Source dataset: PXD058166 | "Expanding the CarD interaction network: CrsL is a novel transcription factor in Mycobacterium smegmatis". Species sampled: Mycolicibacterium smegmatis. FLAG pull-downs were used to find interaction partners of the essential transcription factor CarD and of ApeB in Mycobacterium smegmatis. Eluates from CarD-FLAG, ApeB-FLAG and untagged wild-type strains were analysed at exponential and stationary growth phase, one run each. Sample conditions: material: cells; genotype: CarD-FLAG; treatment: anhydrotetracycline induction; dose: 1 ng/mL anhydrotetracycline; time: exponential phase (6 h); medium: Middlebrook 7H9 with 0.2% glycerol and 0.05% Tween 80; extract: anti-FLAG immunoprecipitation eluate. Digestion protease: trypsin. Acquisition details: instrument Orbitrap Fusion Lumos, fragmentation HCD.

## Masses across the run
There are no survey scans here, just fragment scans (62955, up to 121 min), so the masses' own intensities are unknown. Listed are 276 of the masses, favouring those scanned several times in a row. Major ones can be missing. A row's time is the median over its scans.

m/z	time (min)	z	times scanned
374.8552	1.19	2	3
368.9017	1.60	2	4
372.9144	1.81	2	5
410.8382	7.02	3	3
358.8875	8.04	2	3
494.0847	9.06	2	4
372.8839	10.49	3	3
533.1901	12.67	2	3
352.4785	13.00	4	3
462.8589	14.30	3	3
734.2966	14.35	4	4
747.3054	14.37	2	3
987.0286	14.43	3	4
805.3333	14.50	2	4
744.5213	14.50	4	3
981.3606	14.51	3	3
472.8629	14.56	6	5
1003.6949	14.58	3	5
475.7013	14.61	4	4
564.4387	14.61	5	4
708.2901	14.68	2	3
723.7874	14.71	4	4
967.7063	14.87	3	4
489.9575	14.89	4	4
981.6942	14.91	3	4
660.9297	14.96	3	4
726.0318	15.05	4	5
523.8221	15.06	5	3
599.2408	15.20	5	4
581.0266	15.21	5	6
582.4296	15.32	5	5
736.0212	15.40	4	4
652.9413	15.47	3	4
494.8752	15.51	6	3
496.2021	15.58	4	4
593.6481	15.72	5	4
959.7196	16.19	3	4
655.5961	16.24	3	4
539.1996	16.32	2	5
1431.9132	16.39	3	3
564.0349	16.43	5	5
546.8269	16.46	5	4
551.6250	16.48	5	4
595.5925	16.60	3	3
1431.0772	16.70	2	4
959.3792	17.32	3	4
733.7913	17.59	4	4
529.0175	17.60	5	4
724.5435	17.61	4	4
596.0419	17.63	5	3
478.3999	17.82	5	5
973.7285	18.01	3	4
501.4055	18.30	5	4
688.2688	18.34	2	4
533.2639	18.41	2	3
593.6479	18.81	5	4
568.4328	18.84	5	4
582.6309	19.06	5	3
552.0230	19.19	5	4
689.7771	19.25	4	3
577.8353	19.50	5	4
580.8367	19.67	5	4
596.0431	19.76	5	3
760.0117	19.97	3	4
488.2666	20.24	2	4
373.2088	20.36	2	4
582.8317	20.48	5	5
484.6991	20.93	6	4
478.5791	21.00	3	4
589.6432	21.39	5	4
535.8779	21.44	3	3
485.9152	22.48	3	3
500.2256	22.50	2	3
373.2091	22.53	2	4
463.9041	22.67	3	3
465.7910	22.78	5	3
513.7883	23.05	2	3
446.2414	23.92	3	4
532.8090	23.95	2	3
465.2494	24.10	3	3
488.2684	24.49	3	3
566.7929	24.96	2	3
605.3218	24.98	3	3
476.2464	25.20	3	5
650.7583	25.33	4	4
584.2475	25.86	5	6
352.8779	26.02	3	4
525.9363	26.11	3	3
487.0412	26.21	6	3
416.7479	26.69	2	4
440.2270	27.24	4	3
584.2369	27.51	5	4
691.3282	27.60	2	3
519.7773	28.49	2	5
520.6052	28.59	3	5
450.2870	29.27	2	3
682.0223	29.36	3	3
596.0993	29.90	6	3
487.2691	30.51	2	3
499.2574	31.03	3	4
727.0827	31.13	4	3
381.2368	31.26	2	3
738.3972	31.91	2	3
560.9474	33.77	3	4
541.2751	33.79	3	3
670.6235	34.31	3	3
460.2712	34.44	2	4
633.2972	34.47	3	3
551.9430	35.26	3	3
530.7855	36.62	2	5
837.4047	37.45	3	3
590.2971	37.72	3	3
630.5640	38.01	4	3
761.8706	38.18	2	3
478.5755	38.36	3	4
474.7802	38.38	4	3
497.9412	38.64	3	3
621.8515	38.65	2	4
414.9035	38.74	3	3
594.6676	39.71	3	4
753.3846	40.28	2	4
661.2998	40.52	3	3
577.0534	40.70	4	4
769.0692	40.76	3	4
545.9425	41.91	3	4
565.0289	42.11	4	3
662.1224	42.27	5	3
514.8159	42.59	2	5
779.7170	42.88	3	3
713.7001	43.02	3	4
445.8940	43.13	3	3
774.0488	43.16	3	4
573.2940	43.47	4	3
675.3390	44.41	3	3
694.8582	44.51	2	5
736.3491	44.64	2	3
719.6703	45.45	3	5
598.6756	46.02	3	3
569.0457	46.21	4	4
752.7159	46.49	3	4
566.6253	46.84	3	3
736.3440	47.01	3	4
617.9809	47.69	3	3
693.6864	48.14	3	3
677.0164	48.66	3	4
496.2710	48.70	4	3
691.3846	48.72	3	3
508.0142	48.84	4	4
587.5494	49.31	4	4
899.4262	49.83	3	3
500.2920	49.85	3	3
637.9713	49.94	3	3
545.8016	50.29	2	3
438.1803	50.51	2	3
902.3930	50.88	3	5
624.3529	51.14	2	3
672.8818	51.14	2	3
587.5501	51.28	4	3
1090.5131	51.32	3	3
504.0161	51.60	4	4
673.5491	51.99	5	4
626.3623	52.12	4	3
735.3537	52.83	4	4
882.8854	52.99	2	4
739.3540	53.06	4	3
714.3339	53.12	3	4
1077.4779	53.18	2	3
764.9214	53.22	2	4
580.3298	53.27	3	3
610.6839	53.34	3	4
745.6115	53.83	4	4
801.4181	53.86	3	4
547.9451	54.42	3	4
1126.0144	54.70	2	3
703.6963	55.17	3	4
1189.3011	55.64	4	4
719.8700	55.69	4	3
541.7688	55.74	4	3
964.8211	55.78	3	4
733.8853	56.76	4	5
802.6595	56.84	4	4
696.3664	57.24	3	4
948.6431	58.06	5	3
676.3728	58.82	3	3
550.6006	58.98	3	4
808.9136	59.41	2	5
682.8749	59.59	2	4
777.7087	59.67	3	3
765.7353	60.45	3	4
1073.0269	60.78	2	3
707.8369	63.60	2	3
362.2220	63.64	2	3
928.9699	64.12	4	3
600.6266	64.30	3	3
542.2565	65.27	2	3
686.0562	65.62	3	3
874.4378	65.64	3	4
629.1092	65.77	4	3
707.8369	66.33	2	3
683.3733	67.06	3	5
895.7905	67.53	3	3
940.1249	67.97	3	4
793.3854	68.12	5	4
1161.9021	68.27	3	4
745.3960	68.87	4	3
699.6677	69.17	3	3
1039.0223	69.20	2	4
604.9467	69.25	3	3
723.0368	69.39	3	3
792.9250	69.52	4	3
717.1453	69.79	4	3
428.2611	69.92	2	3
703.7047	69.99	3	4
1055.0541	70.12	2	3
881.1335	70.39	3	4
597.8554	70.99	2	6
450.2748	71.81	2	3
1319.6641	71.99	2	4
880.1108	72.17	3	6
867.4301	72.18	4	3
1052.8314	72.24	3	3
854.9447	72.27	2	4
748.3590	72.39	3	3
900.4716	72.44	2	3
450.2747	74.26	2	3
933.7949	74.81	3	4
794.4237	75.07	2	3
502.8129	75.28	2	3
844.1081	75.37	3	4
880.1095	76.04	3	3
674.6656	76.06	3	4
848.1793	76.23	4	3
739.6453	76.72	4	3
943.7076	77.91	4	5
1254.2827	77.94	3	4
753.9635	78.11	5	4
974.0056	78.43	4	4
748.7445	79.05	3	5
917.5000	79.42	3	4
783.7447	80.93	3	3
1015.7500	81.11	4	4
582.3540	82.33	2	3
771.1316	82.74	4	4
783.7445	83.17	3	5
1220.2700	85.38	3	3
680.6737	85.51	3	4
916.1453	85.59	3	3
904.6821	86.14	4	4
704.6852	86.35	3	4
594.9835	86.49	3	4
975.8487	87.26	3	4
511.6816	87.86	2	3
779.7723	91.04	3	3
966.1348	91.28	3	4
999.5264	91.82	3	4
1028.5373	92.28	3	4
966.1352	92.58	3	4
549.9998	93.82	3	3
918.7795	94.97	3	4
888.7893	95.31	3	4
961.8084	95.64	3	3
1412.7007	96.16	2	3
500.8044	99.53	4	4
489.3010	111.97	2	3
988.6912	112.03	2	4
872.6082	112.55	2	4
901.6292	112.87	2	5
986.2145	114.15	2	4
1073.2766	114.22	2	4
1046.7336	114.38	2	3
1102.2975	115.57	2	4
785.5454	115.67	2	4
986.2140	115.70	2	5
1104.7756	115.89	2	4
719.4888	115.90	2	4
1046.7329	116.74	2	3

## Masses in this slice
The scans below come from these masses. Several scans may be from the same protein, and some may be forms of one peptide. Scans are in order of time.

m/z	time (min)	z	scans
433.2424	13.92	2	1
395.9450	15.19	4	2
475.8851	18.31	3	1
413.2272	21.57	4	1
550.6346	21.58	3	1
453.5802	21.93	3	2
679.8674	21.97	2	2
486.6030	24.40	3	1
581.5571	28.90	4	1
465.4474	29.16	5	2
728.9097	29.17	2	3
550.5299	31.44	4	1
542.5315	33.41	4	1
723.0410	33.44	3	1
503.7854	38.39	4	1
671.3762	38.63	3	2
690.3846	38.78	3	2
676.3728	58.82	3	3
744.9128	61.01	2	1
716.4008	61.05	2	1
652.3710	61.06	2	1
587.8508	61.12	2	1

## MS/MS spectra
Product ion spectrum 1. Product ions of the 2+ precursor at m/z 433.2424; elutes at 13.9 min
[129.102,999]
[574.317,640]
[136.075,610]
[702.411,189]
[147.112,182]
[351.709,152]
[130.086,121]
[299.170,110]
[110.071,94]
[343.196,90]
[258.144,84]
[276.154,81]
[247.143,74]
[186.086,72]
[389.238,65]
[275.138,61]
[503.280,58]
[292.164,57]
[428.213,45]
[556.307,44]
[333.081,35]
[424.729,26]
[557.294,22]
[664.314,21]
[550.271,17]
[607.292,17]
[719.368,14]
Labelled peaks: {"y1 +K": 147.11, "y2 +E": 276.15, "y3 +L": 389.24, "y4 +N": 503.28, "y5 +A": 574.32, "y6 +K": 702.41, "y6^2": 351.71, "b2 +YK": 292.16, "b6": 719.37, "y1-H2O": 129.10, "y1-NH3": 130.09, "y2-H2O": 258.14, "y5-H2O": 556.31, "y5-NH3": 557.29, "y6-NH3^2": 343.20, "b2-NH3": 275.14, "p-NH3^2": 424.73, "internal-AN": 186.09, "internal-ANL": 299.17, "internal-ANLE": 428.21, "imm. Y": 136.08}
Assignment: YKANLEK (99%)

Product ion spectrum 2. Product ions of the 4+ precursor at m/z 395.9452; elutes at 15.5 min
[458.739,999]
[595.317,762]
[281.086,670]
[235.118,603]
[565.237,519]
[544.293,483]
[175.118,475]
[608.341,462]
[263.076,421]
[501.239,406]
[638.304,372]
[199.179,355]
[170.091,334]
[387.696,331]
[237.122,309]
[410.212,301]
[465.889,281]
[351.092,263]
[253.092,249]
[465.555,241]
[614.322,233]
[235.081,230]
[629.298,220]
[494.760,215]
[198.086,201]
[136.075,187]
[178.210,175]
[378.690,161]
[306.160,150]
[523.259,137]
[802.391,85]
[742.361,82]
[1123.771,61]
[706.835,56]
Labelled peaks: {"y1 +R": 175.12, "y6^2": 410.21, "y7^2 +P": 458.74, "y8^2 +E": 523.26, "y10^2 +TE": 638.30, "y11^2 +H": 706.84, "y6-NH3": 802.39, "y10-H2O^2": 629.30, "internal-PTNWSR": 742.36}
Assignment: APHTEEPTNWSRR (99%)

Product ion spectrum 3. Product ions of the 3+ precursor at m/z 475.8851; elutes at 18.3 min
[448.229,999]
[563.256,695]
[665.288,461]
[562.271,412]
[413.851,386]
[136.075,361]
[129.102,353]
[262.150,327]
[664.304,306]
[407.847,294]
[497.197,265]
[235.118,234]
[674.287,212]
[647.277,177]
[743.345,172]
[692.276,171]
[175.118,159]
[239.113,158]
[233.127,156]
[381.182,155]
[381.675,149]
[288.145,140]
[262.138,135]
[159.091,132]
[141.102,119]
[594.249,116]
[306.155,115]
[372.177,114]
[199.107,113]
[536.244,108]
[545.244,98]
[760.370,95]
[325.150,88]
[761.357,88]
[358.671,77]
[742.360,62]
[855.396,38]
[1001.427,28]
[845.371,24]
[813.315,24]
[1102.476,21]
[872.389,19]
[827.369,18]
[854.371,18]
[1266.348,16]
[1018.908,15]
Labelled peaks: {"y1 +R": 175.12, "y2 +S": 262.15, "y3 +W": 448.23, "y4 +N(+0.98)": 563.26, "y5 +T": 664.30, "y6 +P": 761.36, "y6^2": 381.18, "b3 +APH": 306.16, "b5 +TE": 536.24, "b6 +E": 665.29, "b7^2 +P": 381.68, "y4-H2O": 545.24, "y6-H2O": 743.35, "y6-H2O^2": 372.18, "y7-H2O": 872.39, "y8-H2O": 1001.43, "y9-H2O": 1102.48, "b3-H2O": 288.15, "b6-H2O": 647.28, "b8-H2O": 845.37, "a2": 141.10, "internal-PT": 199.11, "internal-PH": 235.12, "internal-HT": 239.11, "internal-HTEE": 497.20, "internal-PHTEE": 594.25, "imm. W": 159.09}
Assignment: APHTEEPTN(+0.98)WSR (95%)

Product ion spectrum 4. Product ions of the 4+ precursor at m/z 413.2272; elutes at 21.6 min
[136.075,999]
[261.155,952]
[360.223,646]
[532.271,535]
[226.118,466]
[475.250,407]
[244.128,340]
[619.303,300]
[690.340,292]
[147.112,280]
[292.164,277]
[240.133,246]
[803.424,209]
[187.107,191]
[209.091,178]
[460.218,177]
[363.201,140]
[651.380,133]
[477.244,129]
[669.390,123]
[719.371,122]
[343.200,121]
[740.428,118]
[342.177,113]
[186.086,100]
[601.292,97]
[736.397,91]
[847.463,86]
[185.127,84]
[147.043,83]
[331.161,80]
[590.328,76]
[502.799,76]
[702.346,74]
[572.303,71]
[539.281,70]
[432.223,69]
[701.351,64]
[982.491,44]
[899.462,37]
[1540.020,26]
Compared with scan 1, the neutral mass is about 784.41 Da heavier. The peaks in common include scan 1's b2, b6 and y1.
Labelled peaks: {"y1 +K": 147.11, "y2 +N": 261.16, "y3 +V": 360.22, "y4 +D": 475.25, "y5 +G": 532.27, "y6 +S": 619.30, "y7 +A": 690.34, "y8 +L": 803.42, "b2 +YK": 292.16, "b3 +A": 363.20, "b4 +N": 477.24, "b5 +L": 590.33, "b6 +E": 719.37, "b7 +K": 847.46, "y2-NH3": 244.13, "y3-NH3": 343.20, "y6-H2O": 601.29, "b4-NH3": 460.22, "b6-NH3": 702.35, "internal-LA": 185.13, "internal-AN": 186.09, "imm. Y": 136.08}
Assignment: YKANLEKLASGDVNK (99%)

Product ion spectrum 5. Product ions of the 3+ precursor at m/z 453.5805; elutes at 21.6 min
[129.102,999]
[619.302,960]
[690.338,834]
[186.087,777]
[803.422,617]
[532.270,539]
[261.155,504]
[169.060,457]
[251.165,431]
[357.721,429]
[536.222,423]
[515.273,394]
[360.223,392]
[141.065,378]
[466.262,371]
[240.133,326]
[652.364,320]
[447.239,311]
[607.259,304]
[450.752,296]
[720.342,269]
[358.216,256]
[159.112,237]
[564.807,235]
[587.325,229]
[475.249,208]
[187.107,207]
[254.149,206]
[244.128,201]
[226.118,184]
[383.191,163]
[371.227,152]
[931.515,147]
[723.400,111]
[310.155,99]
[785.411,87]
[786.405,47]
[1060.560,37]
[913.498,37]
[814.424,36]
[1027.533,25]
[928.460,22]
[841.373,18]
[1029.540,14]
Relative to scan 4, the neutral mass is about 291.16 Da lighter. Recurring here: scan 4's y2, y3, y4, y5, y6, y7 and y8. Moved by the same mass: that scan's b4 to 186.09 (b2 here).
Labelled peaks: {"y2 +NK": 261.16, "y3 +V": 360.22, "y4 +D": 475.25, "y5 +G": 532.27, "y6 +S": 619.30, "y6^2": 310.16, "y7 +A": 690.34, "y8 +L": 803.42, "y9 +K": 931.52, "y9^2": 466.26, "y10 +E": 1060.56, "y11^2 +L": 587.33, "b2 +AN": 186.09, "y1-H2O": 129.10, "y2-NH3": 244.13, "y8-H2O": 785.41, "b2-NH3": 169.06, "b6-NH3": 652.36, "b7-NH3": 723.40, "internal-LEK": 371.23}
Assignment: ANLEKLASGDVNK (99%)

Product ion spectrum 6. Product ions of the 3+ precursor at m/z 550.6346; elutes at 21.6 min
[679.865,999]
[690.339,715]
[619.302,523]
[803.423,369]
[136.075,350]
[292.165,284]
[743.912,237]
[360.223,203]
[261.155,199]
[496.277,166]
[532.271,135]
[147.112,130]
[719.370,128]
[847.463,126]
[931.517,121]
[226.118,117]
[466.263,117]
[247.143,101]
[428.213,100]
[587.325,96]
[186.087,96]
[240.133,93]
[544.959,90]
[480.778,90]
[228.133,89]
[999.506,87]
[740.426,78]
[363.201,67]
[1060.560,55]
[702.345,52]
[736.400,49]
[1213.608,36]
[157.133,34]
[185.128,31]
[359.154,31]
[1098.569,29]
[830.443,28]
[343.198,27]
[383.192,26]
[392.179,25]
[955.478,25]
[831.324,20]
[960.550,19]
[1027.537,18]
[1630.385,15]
Same neutral mass as scan 4, at another charge and at about the same time. Recurring here: that scan's b7, y1, y2, y3, y5, y6, y7 and y8.
Labelled peaks: {"y1 +K": 147.11, "y2 +N": 261.16, "y3 +V": 360.22, "y5 +GD": 532.27, "y6 +S": 619.30, "y7 +A": 690.34, "y8 +L": 803.42, "y9 +K": 931.52, "y9^2": 466.26, "y10 +E": 1060.56, "y11^2 +L": 587.33, "y13^2 +AN": 679.87, "y14^2 +K": 743.91, "y14^3": 496.28, "b2 +YK": 292.17, "b3 +A": 363.20, "b6 +NLE": 719.37, "b7 +K": 847.46, "b8 +L": 960.55, "b8^2": 480.78, "y3-NH3": 343.20, "b6-NH3": 702.35, "b7-NH3": 830.44, "p-NH3^3": 544.96, "internal-LA-CO": 157.13, "internal-LA": 185.13, "internal-AN": 186.09, "internal-NL": 228.13, "internal-SGDV": 359.15, "internal-ANLE": 428.21, "imm. Y": 136.08}
Assignment: YKANLEKLASGDVNK (99%)

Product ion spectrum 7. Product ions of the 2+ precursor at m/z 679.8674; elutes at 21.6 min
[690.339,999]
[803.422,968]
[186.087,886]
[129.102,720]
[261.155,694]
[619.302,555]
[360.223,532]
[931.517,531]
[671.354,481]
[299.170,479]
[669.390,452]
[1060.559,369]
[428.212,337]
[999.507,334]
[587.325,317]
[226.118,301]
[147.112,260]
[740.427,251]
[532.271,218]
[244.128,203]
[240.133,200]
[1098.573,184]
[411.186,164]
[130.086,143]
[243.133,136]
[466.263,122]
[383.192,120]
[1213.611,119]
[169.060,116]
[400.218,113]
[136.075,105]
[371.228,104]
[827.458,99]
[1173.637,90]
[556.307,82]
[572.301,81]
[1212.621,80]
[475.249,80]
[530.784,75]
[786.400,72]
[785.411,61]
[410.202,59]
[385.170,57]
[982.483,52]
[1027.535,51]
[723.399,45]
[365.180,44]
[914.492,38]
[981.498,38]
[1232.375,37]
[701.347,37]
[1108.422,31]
The same neutral mass as scan 5, at another charge and at about the same time. The peaks in common include that scan's y5, y6, y7, y8, y9, y9^2, y10 and y11^2.
Labelled peaks: {"y1 +K": 147.11, "y2 +N": 261.16, "y3 +V": 360.22, "y4 +D": 475.25, "y5 +G": 532.27, "y6 +S": 619.30, "y7 +A": 690.34, "y8 +L": 803.42, "y9 +K": 931.52, "y9^2": 466.26, "y10 +E": 1060.56, "y10^2": 530.78, "y11 +L": 1173.64, "y11^2": 587.33, "b2 +AN": 186.09, "b3 +L": 299.17, "b4 +E": 428.21, "b5 +K": 556.31, "b6 +L": 669.39, "b7 +A": 740.43, "b8 +S": 827.46, "b10 +GD": 999.51, "b11 +V": 1098.57, "b12 +N": 1212.62, "y1-H2O": 129.10, "y1-NH3": 130.09, "y2-NH3": 244.13, "y8-H2O": 785.41, "y8-NH3": 786.40, "y9-NH3": 914.49, "b2-NH3": 169.06, "b4-H2O": 410.20, "b4-NH3": 411.19, "b7-NH3": 723.40, "b10-H2O": 981.50, "b10-NH3": 982.48, "a4": 400.22, "p-NH3^2": 671.35, "internal-LE": 243.13, "internal-LEK": 371.23}
Assignment: ANLEKLASGDVNK (99%)

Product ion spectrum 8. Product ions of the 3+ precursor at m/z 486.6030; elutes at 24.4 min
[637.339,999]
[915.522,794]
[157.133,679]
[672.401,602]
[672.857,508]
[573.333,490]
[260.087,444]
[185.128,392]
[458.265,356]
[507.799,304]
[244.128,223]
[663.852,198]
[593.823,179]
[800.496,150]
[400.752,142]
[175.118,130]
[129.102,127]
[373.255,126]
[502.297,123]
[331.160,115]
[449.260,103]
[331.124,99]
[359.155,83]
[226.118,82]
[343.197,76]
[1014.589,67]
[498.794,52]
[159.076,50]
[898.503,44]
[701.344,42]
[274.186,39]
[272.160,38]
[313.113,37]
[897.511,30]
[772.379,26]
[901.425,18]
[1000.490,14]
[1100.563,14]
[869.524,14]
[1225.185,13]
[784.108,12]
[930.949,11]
Labelled peaks: {"y1 +R": 175.12, "y2 +V": 274.19, "y3 +V": 373.26, "y4 +E": 502.30, "y5 +A": 573.33, "y6 +V": 672.40, "y7 +K": 800.50, "y7^2": 400.75, "y8 +N(+0.98)": 915.52, "y8^2": 458.27, "y9 +V": 1014.59, "y9^2": 507.80, "y11^2 +GD": 593.82, "y12^2 +S": 637.34, "y13^2 +A": 672.86, "b2 +LA": 185.13, "b3 +S": 272.16, "y8-H2O": 897.51, "y8-NH3": 898.50, "y8-H2O^2": 449.26, "y9-H2O^2": 498.79, "y13-H2O^2": 663.85, "a2": 157.13, "internal-AS": 159.08, "internal-N(+0.98)K": 244.13, "internal-SGD": 260.09, "internal-ASGD": 331.12, "internal-VN(+0.98)K": 343.20, "internal-SGDV": 359.16}
Assignment: LASGDVN(+0.98)KVAEVVR (99%)

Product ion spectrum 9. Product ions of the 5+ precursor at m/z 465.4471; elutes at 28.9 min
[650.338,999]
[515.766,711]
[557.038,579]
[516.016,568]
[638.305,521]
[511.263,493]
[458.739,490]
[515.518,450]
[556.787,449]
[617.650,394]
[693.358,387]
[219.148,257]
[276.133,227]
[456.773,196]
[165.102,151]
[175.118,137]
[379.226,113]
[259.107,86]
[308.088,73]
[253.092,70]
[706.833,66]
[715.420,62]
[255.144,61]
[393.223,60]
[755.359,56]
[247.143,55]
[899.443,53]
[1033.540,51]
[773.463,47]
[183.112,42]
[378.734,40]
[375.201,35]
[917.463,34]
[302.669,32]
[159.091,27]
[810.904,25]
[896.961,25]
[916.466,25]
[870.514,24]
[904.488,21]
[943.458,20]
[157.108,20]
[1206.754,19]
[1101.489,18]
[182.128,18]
Relative to scan 2, the neutral mass is about 742.45 Da heavier. Shared peaks include scan 2's y1, y7^2, y10^2 and y11^2.
Labelled peaks: {"y1 +R": 175.12, "y4^2 +WSR": 302.67, "y7 +PTN": 916.47, "y7^2": 458.74, "y10^2 +TEE": 638.31, "y11^2 +H": 706.83, "y12^2 +P": 755.36, "y16^3": 650.34, "b2 +VF": 247.14, "b3 +Q": 375.20, "y1-H2O": 157.11, "y7-NH3": 899.44, "a2": 219.15, "imm. W": 159.09}
Assignment: VFQVLRAPHTEEPTNWSRR (90%)

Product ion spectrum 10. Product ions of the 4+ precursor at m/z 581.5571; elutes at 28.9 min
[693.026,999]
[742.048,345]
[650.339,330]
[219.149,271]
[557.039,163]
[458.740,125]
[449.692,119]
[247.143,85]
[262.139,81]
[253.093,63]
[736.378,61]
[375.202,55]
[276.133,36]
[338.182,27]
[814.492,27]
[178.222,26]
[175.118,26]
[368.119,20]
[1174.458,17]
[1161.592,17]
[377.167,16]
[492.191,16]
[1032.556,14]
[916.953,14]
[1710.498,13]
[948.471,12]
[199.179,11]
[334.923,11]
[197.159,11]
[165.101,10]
The same neutral mass as scan 9, in a different charge state and at about the same time. The peaks in common include that scan's b2, b3, y1, y7^2 and y16^3.
Labelled peaks: {"y1 +R": 175.12, "y7^2": 458.74, "y16^3": 650.34, "y17^3 +Q": 693.03, "y18^3 +F": 742.05, "b2 +VF": 247.14, "b3 +Q": 375.20, "b7": 814.49, "y15-NH3^2": 916.95, "a2": 219.15, "internal-FQ": 276.13}
Assignment: VFQVLRAPHTEEPTNWSRR (90%)

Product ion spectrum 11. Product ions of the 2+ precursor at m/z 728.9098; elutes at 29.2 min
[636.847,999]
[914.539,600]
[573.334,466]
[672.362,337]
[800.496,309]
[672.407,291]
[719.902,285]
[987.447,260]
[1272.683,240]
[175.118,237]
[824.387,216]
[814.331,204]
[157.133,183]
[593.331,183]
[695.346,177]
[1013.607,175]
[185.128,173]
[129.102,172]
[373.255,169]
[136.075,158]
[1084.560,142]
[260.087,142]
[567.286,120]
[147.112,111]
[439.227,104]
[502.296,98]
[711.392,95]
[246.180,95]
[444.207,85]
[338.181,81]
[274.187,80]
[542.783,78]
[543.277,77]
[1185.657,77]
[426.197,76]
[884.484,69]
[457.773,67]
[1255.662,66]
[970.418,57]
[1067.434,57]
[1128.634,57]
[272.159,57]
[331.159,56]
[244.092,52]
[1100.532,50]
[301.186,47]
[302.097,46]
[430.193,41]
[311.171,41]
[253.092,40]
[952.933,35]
Against scan 8, this peptide measures about 0.98 Da lighter. Shared peaks include that scan's b3, y1, y2, y3, y4, y5, y6 and y7. Moved by the same mass, divided by the ion's charge: scan 8's y8 to 914.54, y8^2 to 457.77, y9 to 1013.61, y11^2 to 593.33, y12^2 to 636.85.
Labelled peaks: {"y1 +R": 175.12, "y2 +V": 274.19, "y3 +V": 373.26, "y4 +E": 502.30, "y5 +A": 573.33, "y6 +V": 672.41, "y7 +K": 800.50, "y8 +N": 914.54, "y8^2": 457.77, "y9 +V": 1013.61, "y10 +D": 1128.63, "y11 +G": 1185.66, "y11^2": 593.33, "y12 +S": 1272.68, "y12^2": 636.85, "y13^2 +A": 672.36, "b2 +LA": 185.13, "b3 +S": 272.16, "b5 +GD": 444.21, "b6 +V": 543.28, "b9 +NKV": 884.48, "b11 +AE": 1084.56, "b11^2": 542.78, "y12-NH3": 1255.66, "b4-H2O": 311.17, "b5-H2O": 426.20, "a2": 157.13, "p-H2O^2": 719.90, "internal-SGD": 260.09}
Assignment: LASGDVNKVAEVVR (99%)
Looks chimeric with: VC(+57.02)SHLGC(+57.02)PSSLYEQQTYR [z=3] - y2 338.18, y3 439.23, y4 567.29, y5 695.35, b7 814.33, y6 824.39, y7 987.45, y8 1100.53

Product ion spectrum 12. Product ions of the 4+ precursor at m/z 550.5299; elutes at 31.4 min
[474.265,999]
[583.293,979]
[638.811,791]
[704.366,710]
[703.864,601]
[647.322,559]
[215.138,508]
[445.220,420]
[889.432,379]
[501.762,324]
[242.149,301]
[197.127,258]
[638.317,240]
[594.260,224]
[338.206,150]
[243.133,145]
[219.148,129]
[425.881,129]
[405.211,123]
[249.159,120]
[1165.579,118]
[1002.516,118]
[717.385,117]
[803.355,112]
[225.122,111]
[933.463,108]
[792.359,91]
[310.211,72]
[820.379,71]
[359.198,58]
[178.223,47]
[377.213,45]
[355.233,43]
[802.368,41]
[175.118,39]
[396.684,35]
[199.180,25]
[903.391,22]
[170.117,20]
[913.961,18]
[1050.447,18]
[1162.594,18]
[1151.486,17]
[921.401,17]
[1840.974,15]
Labelled peaks: {"y1 +R": 175.12, "y4 +NW(+31.99)S": 594.26, "y6 +PT": 792.36, "y6^2": 396.68, "y7 +E": 921.40, "y8 +E": 1050.45, "y9 +T": 1151.49, "b4": 474.27, "b12^2": 704.37, "y7-H2O": 903.39, "a2": 219.15}
Assignment: VFQVLRAPHTEEPTNW(+31.99)SR (40%)

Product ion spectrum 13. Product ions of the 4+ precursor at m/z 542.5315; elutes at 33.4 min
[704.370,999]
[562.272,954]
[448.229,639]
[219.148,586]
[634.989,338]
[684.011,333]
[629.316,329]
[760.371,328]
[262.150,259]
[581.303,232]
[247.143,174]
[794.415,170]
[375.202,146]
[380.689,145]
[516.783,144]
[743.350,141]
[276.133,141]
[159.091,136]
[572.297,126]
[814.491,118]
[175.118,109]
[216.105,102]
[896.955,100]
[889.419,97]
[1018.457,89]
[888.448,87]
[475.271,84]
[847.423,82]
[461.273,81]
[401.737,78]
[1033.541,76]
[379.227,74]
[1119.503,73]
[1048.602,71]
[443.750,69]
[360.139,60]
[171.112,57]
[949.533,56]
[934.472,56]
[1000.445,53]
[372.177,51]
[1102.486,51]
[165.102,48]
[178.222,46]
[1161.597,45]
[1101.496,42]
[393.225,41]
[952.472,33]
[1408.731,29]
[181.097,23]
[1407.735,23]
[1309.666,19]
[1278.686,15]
Relative to scan 9, the neutral mass is about 156.10 Da lighter. Shared peaks include scan 9's b2, b3 and y1. Shifted by that mass, divided by the ion's charge: scan 9's y7 to 760.37 (y6 here), y7^2 to 380.69 (y6^2 here).
Labelled peaks: {"y1 +R": 175.12, "y2 +S": 262.15, "y3 +W": 448.23, "y4 +N": 562.27, "y6 +PT": 760.37, "y6^2": 380.69, "y7 +E": 889.42, "y8 +E": 1018.46, "y9 +T": 1119.50, "y14^2": 847.42, "y15^2 +V": 896.96, "b2 +VF": 247.14, "b3 +Q": 375.20, "b7": 814.49, "b9 +PH": 1048.60, "b11 +TE": 1278.69, "b12 +E": 1407.74, "b12^2": 704.37, "y3-NH3^2": 216.11, "y6-NH3": 743.35, "y6-NH3^2": 372.18, "y8-H2O": 1000.45, "y9-H2O": 1101.50, "y9-NH3": 1102.49, "y15-NH3^2": 888.45, "y16-NH3^2": 952.47, "b14-H2O^2": 794.42, "a2": 219.15, "internal-FQ": 276.13, "internal-TEE": 360.14, "imm. W": 159.09, "b12 isotope": 1408.73}
Assignment: VFQVLRAPHTEEPTNWSR (99%)

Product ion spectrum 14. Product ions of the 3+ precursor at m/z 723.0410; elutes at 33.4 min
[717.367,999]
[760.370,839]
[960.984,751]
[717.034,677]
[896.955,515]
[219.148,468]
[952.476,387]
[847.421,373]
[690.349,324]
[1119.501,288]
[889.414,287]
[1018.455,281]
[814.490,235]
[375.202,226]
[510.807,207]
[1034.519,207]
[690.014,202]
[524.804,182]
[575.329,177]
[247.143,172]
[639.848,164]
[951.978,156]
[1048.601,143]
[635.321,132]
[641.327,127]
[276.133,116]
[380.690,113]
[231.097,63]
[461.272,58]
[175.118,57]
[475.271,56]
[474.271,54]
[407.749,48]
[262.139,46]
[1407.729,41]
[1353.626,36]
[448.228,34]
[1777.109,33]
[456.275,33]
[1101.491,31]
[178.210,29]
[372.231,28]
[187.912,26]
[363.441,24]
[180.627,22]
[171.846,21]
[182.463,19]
Same neutral mass as scan 13, at another charge and at about the same time. Shared peaks include that scan's y3, y6, y6^2, y7, y8, y9, y14^2 and y15^2.
Labelled peaks: {"y1 +R": 175.12, "y3 +WS": 448.23, "y6 +PTN": 760.37, "y6^2": 380.69, "y7 +E": 889.41, "y8 +E": 1018.46, "y9 +T": 1119.50, "y14^2": 847.42, "y15^2 +V": 896.96, "y16^2 +Q": 960.98, "y17^2 +F": 1034.52, "y17^3": 690.01, "b2 +VF": 247.14, "b3 +Q": 375.20, "b4 +V": 474.27, "b6^2 +LR": 372.23, "b7 +A": 814.49, "b7^2": 407.75, "b8^2 +P": 456.28, "b9 +H": 1048.60, "b9^2": 524.80, "b10^2 +T": 575.33, "b11^2 +E": 639.85, "b12 +E": 1407.73, "y9-H2O": 1101.49, "y16-H2O^2": 951.98, "y16-NH3^2": 952.48, "a2": 219.15, "p-H2O^3": 717.03, "p-NH3^3": 717.37, "internal-TE": 231.10, "internal-FQ": 276.13, "y17^3 isotope": 690.35}
Assignment: VFQVLRAPHTEEPTNWSR (99%)

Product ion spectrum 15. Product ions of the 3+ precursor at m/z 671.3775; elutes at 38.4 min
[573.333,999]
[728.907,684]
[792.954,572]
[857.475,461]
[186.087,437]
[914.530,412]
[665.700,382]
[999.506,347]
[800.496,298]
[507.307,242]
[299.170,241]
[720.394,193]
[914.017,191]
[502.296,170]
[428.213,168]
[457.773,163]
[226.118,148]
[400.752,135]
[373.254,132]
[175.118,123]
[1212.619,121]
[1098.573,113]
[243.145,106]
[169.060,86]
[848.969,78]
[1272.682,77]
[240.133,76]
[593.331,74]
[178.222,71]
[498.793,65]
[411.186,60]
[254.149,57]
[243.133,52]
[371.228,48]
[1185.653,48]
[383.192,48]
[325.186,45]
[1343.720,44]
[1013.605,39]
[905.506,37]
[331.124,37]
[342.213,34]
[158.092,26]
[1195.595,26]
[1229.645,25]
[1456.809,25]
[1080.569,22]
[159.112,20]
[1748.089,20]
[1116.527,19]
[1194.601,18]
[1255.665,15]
Against scan 11, the neutral mass is about 555.31 Da heavier. Shared peaks include that scan's y5, y7, y8, y8^2, y9, y11, y11^2 and y12. Moved by the same mass: that scan's b5 to 999.51 (b10 here), b6 to 1098.57 (b11 here).
Labelled peaks: {"y1 +R": 175.12, "y3 +VV": 373.25, "y4 +E": 502.30, "y5 +A": 573.33, "y7 +KV": 800.50, "y7^2": 400.75, "y8 +N": 914.53, "y8^2": 457.77, "y9 +V": 1013.61, "y9^2": 507.31, "y11 +GD": 1185.65, "y11^2": 593.33, "y12 +S": 1272.68, "y13 +A": 1343.72, "y14 +L": 1456.81, "y14^2": 728.91, "y15^2 +K": 792.95, "y16^2 +E": 857.48, "y17^2 +L": 914.02, "b2 +AN": 186.09, "b3 +L": 299.17, "b4 +E": 428.21, "b10": 999.51, "b11 +V": 1098.57, "b12 +N": 1212.62, "b14^2 +KV": 720.39, "y9-NH3^2": 498.79, "y12-NH3": 1255.67, "y16-NH3^2": 848.97, "y17-NH3^2": 905.51, "b2-NH3": 169.06, "b4-NH3": 411.19, "b11-H2O": 1080.57, "b12-H2O": 1194.60, "b12-NH3": 1195.60, "a2": 158.09, "p-NH3^3": 665.70, "internal-LE": 243.13, "internal-NK": 243.15, "internal-ASGD": 331.12, "internal-VNK": 342.21, "internal-LEK": 371.23}
Assignment: ANLEKLASGDVNKVAEVVR (99%)

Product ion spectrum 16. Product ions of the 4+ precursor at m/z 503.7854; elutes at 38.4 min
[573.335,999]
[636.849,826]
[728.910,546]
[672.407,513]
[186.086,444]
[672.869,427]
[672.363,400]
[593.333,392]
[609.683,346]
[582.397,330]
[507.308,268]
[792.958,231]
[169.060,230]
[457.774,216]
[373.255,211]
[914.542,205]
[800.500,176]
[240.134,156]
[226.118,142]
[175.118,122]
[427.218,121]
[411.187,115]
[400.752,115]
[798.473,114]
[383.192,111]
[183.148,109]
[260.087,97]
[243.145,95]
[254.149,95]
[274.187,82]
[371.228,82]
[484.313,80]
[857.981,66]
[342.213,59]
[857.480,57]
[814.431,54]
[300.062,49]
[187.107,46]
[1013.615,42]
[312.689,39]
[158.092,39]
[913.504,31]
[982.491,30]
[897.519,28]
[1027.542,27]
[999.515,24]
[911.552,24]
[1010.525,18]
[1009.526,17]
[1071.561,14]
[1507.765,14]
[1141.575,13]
The same neutral mass as scan 15, in a different charge state and at about the same time. The peaks in common include that scan's y8, y8^2, y9, y9^2, y11^2, y14^2, y15^2 and y16^2.
Labelled peaks: {"y1 +R": 175.12, "y2 +V": 274.19, "y3 +V": 373.26, "y5 +AE": 573.34, "y6 +V": 672.41, "y7 +K": 800.50, "y7^2": 400.75, "y8 +N": 914.54, "y8^2": 457.77, "y9 +V": 1013.62, "y9^2": 507.31, "y11^2 +GD": 593.33, "y12^2 +S": 636.85, "y13^2 +A": 672.36, "y14^2 +L": 728.91, "y15^2 +K": 792.96, "y16^2 +E": 857.48, "y17^3 +L": 609.68, "b2 +AN": 186.09, "b10": 999.52, "y8-NH3": 897.52, "b2-NH3": 169.06, "b4-NH3": 411.19, "b10-NH3": 982.49, "a2": 158.09, "internal-NK": 243.15, "internal-SGD": 260.09, "internal-VNK": 342.21, "internal-LEK": 371.23, "internal-LEKL": 484.31, "y13^2 isotope": 672.87, "y16^2 isotope": 857.98}
Assignment: ANLEKLASGDVNKVAEVVR (99%)

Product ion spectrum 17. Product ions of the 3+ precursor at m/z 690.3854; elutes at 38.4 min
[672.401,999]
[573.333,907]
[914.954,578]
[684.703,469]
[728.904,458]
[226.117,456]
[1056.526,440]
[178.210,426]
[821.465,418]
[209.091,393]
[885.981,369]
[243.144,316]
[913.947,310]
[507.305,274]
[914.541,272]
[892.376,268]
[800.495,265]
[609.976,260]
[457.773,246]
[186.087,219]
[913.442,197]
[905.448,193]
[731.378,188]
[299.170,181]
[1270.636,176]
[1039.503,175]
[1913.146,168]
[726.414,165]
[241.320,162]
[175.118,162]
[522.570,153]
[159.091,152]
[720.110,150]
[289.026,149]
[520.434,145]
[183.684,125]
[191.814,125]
Compared with scan 16, this peptide measures about 57.02 Da heavier. Recurring here: that scan's y1, y5, y6, y7, y8, y8^2, y9^2 and y14^2. Shifted by that mass, divided by the ion's charge: scan 16's b10 to 1056.53, y15^2 to 821.47, y16^2 to 885.98.
Labelled peaks: {"y1 +R": 175.12, "y5": 573.33, "y6 +V": 672.40, "y7 +K": 800.50, "y8 +N": 914.54, "y8^2": 457.77, "y9^2 +V": 507.31, "y14^2": 728.90, "y15^2 +K(+57.02)": 821.47, "y16^2 +E": 885.98, "b2 +AN": 186.09, "b3 +L": 299.17, "b6 +EK(+57.02)L": 726.41, "b10": 1056.53, "b10-NH3": 1039.50, "p-NH3^3": 684.70, "internal-NK": 243.14}
Assignment: ANLEK(+57.02)LASGDVNKVAEVVR (70%)

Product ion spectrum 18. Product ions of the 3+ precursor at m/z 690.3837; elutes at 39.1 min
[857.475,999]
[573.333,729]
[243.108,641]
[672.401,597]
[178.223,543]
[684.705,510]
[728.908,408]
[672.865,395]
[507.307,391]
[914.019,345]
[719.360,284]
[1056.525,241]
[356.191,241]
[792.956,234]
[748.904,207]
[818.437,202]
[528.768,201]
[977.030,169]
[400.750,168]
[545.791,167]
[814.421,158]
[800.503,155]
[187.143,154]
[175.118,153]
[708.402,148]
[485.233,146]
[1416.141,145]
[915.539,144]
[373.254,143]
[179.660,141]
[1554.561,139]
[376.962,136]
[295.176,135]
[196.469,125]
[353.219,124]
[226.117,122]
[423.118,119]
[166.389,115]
Compared with scan 16, this peptide measures about 57.02 Da heavier. Recurring here: that scan's y5, y6, y7, y7^2, y9^2, y14^2, y15^2 and y16^2. Shifted by that mass: scan 16's b2 to 243.11, b10 to 1056.53.
Labelled peaks: {"y1 +R": 175.12, "y3 +VV": 373.25, "y5 +AE": 573.33, "y6 +V": 672.40, "y7 +K": 800.50, "y7^2": 400.75, "y9^2 +VN": 507.31, "y14^2": 728.91, "y15^2 +K": 792.96, "y16^2 +E": 857.48, "y17^2 +L": 914.02, "b2 +(+57.02)-AN": 243.11, "b3 +L": 356.19, "b4 +E": 485.23, "b10": 1056.53, "b10^2": 528.77, "b14^2": 748.90, "b6-H2O": 708.40, "p-NH3^3": 684.71}
Assignment: (+57.02)-ANLEKLASGDVNKVAEVVR (70%)

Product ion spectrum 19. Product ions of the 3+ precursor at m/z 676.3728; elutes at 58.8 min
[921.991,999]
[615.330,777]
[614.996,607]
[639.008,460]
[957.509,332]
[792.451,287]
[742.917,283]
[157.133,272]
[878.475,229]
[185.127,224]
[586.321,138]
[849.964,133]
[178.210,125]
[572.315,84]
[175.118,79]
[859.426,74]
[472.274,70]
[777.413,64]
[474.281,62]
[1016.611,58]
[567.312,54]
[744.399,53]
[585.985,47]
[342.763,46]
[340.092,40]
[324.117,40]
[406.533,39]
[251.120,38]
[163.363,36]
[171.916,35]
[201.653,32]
Relative to scan 11, this peptide measures about 570.29 Da heavier. Recurring here: scan 11's b2 and y1. Moved by the same mass, divided by the ion's charge: scan 11's y8^2 to 742.92 (y12^2 here), y11^2 to 878.48 (y15^2 here), y12^2 to 921.99 (y16^2 here), y13^2 to 957.51 (y17^2 here).
Labelled peaks: {"y1 +R": 175.12, "y3 +LW": 474.28, "y7^2": 472.27, "y9^2 +AE": 572.32, "y12^2 +NKV": 742.92, "y13^2 +V": 792.45, "y14^2 +D": 849.96, "y15^2 +G": 878.48, "y15^3": 585.99, "y16^2 +S": 921.99, "y16^3": 615.00, "y17^2 +A": 957.51, "b2 +LA": 185.13, "b15^2": 777.41, "a2": 157.13, "y16^3 isotope": 615.33}
Assignment: LASGDVNKVAEVVRDLWR (99%)

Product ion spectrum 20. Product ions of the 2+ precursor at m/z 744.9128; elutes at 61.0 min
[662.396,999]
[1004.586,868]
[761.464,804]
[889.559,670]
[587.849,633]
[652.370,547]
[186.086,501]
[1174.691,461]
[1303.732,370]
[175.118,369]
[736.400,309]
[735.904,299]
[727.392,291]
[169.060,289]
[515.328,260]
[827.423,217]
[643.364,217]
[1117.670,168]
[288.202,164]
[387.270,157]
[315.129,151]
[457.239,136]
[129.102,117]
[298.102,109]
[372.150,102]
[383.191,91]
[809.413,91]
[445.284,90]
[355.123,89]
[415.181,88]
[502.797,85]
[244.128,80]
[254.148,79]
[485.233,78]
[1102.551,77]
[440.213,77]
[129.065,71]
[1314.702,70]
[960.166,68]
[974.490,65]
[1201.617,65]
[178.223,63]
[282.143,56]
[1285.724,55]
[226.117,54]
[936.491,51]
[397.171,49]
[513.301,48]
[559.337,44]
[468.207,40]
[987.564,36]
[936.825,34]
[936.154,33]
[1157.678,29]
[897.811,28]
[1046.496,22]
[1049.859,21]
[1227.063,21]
Labelled peaks: {"y1 +R": 175.12, "y2 +L": 288.20, "y3 +V": 387.27, "y4 +Q": 515.33, "y5 +F": 662.40, "y6 +V": 761.46, "y7 +K": 889.56, "y7^2": 445.28, "y8 +D": 1004.59, "y8^2": 502.80, "y9 +L": 1117.67, "y9^2": 559.34, "y10 +G": 1174.69, "y10^2": 587.85, "y11 +E": 1303.73, "y11^2": 652.37, "b2 +GQ": 186.09, "b3 +E": 315.13, "b4 +G": 372.15, "b5 +L": 485.23, "b8 +DKV": 827.42, "b9 +F": 974.49, "b10 +Q": 1102.55, "b11 +V": 1201.62, "b12 +L": 1314.70, "y8-NH3": 987.56, "y11-H2O": 1285.72, "y11-H2O^2": 643.36, "b2-NH3": 169.06, "b3-NH3": 298.10, "b4-NH3": 355.12, "b5-NH3": 468.21, "b8-H2O": 809.41, "a5": 457.24, "p-H2O^2": 735.90, "p-NH3^2": 736.40, "internal-DK": 244.13, "internal-EGLD": 415.18}
Assignment: GQEGLDKVFQVLR (99%)

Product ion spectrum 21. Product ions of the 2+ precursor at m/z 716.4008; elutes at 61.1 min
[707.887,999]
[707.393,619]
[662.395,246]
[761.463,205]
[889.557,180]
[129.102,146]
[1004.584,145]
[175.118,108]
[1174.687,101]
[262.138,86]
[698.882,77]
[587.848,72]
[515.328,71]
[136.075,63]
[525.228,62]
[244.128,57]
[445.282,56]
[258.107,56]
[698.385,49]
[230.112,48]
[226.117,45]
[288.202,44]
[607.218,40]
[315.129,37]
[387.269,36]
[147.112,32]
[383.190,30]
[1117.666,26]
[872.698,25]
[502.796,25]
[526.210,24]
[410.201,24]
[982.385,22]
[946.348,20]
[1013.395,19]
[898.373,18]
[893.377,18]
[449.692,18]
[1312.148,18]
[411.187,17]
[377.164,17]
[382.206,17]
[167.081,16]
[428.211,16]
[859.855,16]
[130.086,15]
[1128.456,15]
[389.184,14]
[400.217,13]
Relative to scan 20, this peptide measures about 57.02 Da lighter. Shared peaks include scan 20's y6, y7, y7^2, y8, y8^2, y9, y10 and y10^2. Shifted by that mass: scan 20's b3 to 258.11 (b2 here), b4 to 315.13 (b3 here), b5 to 428.21 (b4 here).
Labelled peaks: {"y1 +R": 175.12, "y2 +L": 288.20, "y3 +V": 387.27, "y4 +Q": 515.33, "y5 +F": 662.40, "y6 +V": 761.46, "y7 +K": 889.56, "y7^2": 445.28, "y8 +D": 1004.58, "y8^2": 502.80, "y9 +L": 1117.67, "y10 +G": 1174.69, "y10^2": 587.85, "b2 +QE": 258.11, "b3 +G": 315.13, "b4 +L": 428.21, "b4-H2O": 410.20, "b4-NH3": 411.19, "b5-H2O": 525.23, "b5-NH3": 526.21, "a2": 230.11, "a4": 400.22, "p-H2O^2": 707.39, "p-NH3^2": 707.89, "internal-DK": 244.13}
Assignment: QEGLDKVFQVLR (99%)

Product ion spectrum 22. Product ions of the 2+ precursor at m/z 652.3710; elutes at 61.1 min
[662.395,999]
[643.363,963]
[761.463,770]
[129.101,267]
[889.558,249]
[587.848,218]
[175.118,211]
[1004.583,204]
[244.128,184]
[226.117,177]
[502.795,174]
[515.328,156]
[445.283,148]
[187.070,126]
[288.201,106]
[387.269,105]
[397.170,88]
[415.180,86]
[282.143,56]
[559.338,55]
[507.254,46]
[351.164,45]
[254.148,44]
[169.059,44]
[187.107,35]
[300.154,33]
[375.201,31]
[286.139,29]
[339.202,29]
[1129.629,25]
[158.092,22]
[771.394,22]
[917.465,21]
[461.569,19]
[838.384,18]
Compared with scan 21, this peptide measures about 128.06 Da lighter. Shared peaks include scan 21's y4, y5, y6, y7, y7^2, y8, y8^2 and y10^2. Moved by the same mass: that scan's b3 to 187.07 (b2 here), b4 to 300.15 (b3 here).
Labelled peaks: {"y1 +R": 175.12, "y2 +L": 288.20, "y3 +V": 387.27, "y4 +Q": 515.33, "y5 +F": 662.40, "y6 +V": 761.46, "y7 +K": 889.56, "y7^2": 445.28, "y8 +D": 1004.58, "y8^2": 502.80, "y9^2 +L": 559.34, "y10^2 +G": 587.85, "b2 +EG": 187.07, "b3 +L": 300.15, "b4 +D": 415.18, "b8": 917.47, "b10 +VL": 1129.63, "y1-NH3": 158.09, "b2-H2O": 169.06, "b3-H2O": 282.14, "b4-H2O": 397.17, "b7-H2O": 771.39, "p-H2O^2": 643.36, "internal-DK": 244.13, "internal-GLD": 286.14, "internal-VFQ": 375.20}
Assignment: EGLDKVFQVLR (99%)

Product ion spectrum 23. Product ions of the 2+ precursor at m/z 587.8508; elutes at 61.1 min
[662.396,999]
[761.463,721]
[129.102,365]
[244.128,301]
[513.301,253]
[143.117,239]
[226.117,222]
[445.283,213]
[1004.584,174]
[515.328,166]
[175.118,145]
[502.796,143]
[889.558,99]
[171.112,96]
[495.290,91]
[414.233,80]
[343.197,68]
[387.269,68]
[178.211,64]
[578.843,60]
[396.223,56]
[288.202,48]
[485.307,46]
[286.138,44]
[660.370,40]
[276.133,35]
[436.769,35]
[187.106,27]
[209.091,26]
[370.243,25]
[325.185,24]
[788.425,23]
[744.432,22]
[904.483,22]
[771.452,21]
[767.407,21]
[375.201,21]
Relative to scan 22, this peptide measures about 129.04 Da lighter. Shared peaks include that scan's y3, y4, y5, y6, y7, y7^2, y8 and y8^2. Shifted by that mass: that scan's b3 to 171.11 (b2 here), b4 to 286.14 (b3 here), b8 to 788.43 (b7 here).
Labelled peaks: {"y1 +R": 175.12, "y2 +L": 288.20, "y3 +V": 387.27, "y4 +Q": 515.33, "y5 +F": 662.40, "y6 +V": 761.46, "y7 +K": 889.56, "y7^2": 445.28, "y8 +D": 1004.58, "y8^2": 502.80, "b2 +GL": 171.11, "b3 +D": 286.14, "b4 +K": 414.23, "b5 +V": 513.30, "b6 +F": 660.37, "b7 +Q": 788.43, "y3-NH3": 370.24, "y6-NH3": 744.43, "y7-NH3^2": 436.77, "b4-H2O": 396.22, "b5-H2O": 495.29, "a2": 143.12, "a5": 485.31, "p-H2O^2": 578.84, "internal-DK": 244.13, "internal-FQ": 276.13, "internal-DKV": 343.20, "internal-VFQ": 375.20}
Assignment: GLDKVFQVLR (99%)

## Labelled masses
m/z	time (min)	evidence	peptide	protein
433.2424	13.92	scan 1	YKANLEK	carD
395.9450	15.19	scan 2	APHTEEPTNWSRR	carD
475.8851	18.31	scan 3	APHTEEPTN(+0.98)WSR	carD
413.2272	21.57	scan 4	YKANLEKLASGDVNK	carD
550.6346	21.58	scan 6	YKANLEKLASGDVNK	carD
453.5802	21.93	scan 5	ANLEKLASGDVNK	carD
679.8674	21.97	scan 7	ANLEKLASGDVNK	carD
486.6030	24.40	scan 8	LASGDVN(+0.98)KVAEVVR	carD
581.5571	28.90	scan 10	VFQVLRAPHTEEPTNWSRR	carD
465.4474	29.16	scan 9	VFQVLRAPHTEEPTNWSRR	carD
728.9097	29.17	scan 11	LASGDVNKVAEVVR	carD
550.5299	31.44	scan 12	VFQVLRAPHTEEPTNW(+31.99)SR (only a guess)	carD, if the peptide is right
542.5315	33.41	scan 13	VFQVLRAPHTEEPTNWSR	carD
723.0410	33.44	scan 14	VFQVLRAPHTEEPTNWSR	carD
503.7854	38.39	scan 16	ANLEKLASGDVNKVAEVVR	carD
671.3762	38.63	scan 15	ANLEKLASGDVNKVAEVVR	carD
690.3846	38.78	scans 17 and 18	ANLEK(+57.02)LASGDVNKVAEVVR (uncertain)	carD, if the peptide is right
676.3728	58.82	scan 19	LASGDVNKVAEVVRDLWR	carD
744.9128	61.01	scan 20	GQEGLDKVFQVLR	carD
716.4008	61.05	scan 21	QEGLDKVFQVLR	carD
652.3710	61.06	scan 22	EGLDKVFQVLR	carD
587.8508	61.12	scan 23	GLDKVFQVLR	carD

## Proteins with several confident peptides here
- Scans 1, 2, 3, 4, 5, 6, 7, 8, 9, 10, 11, 13, 14, 15, 16, 19, 20, 21, 22 and 23: 14 peptides of RNA polymerase-binding transcription factor CarD (carD, A0R561). These scans cover residues 63-113 of its 162 residues. Scans 12, 17 and 18 may belong here too.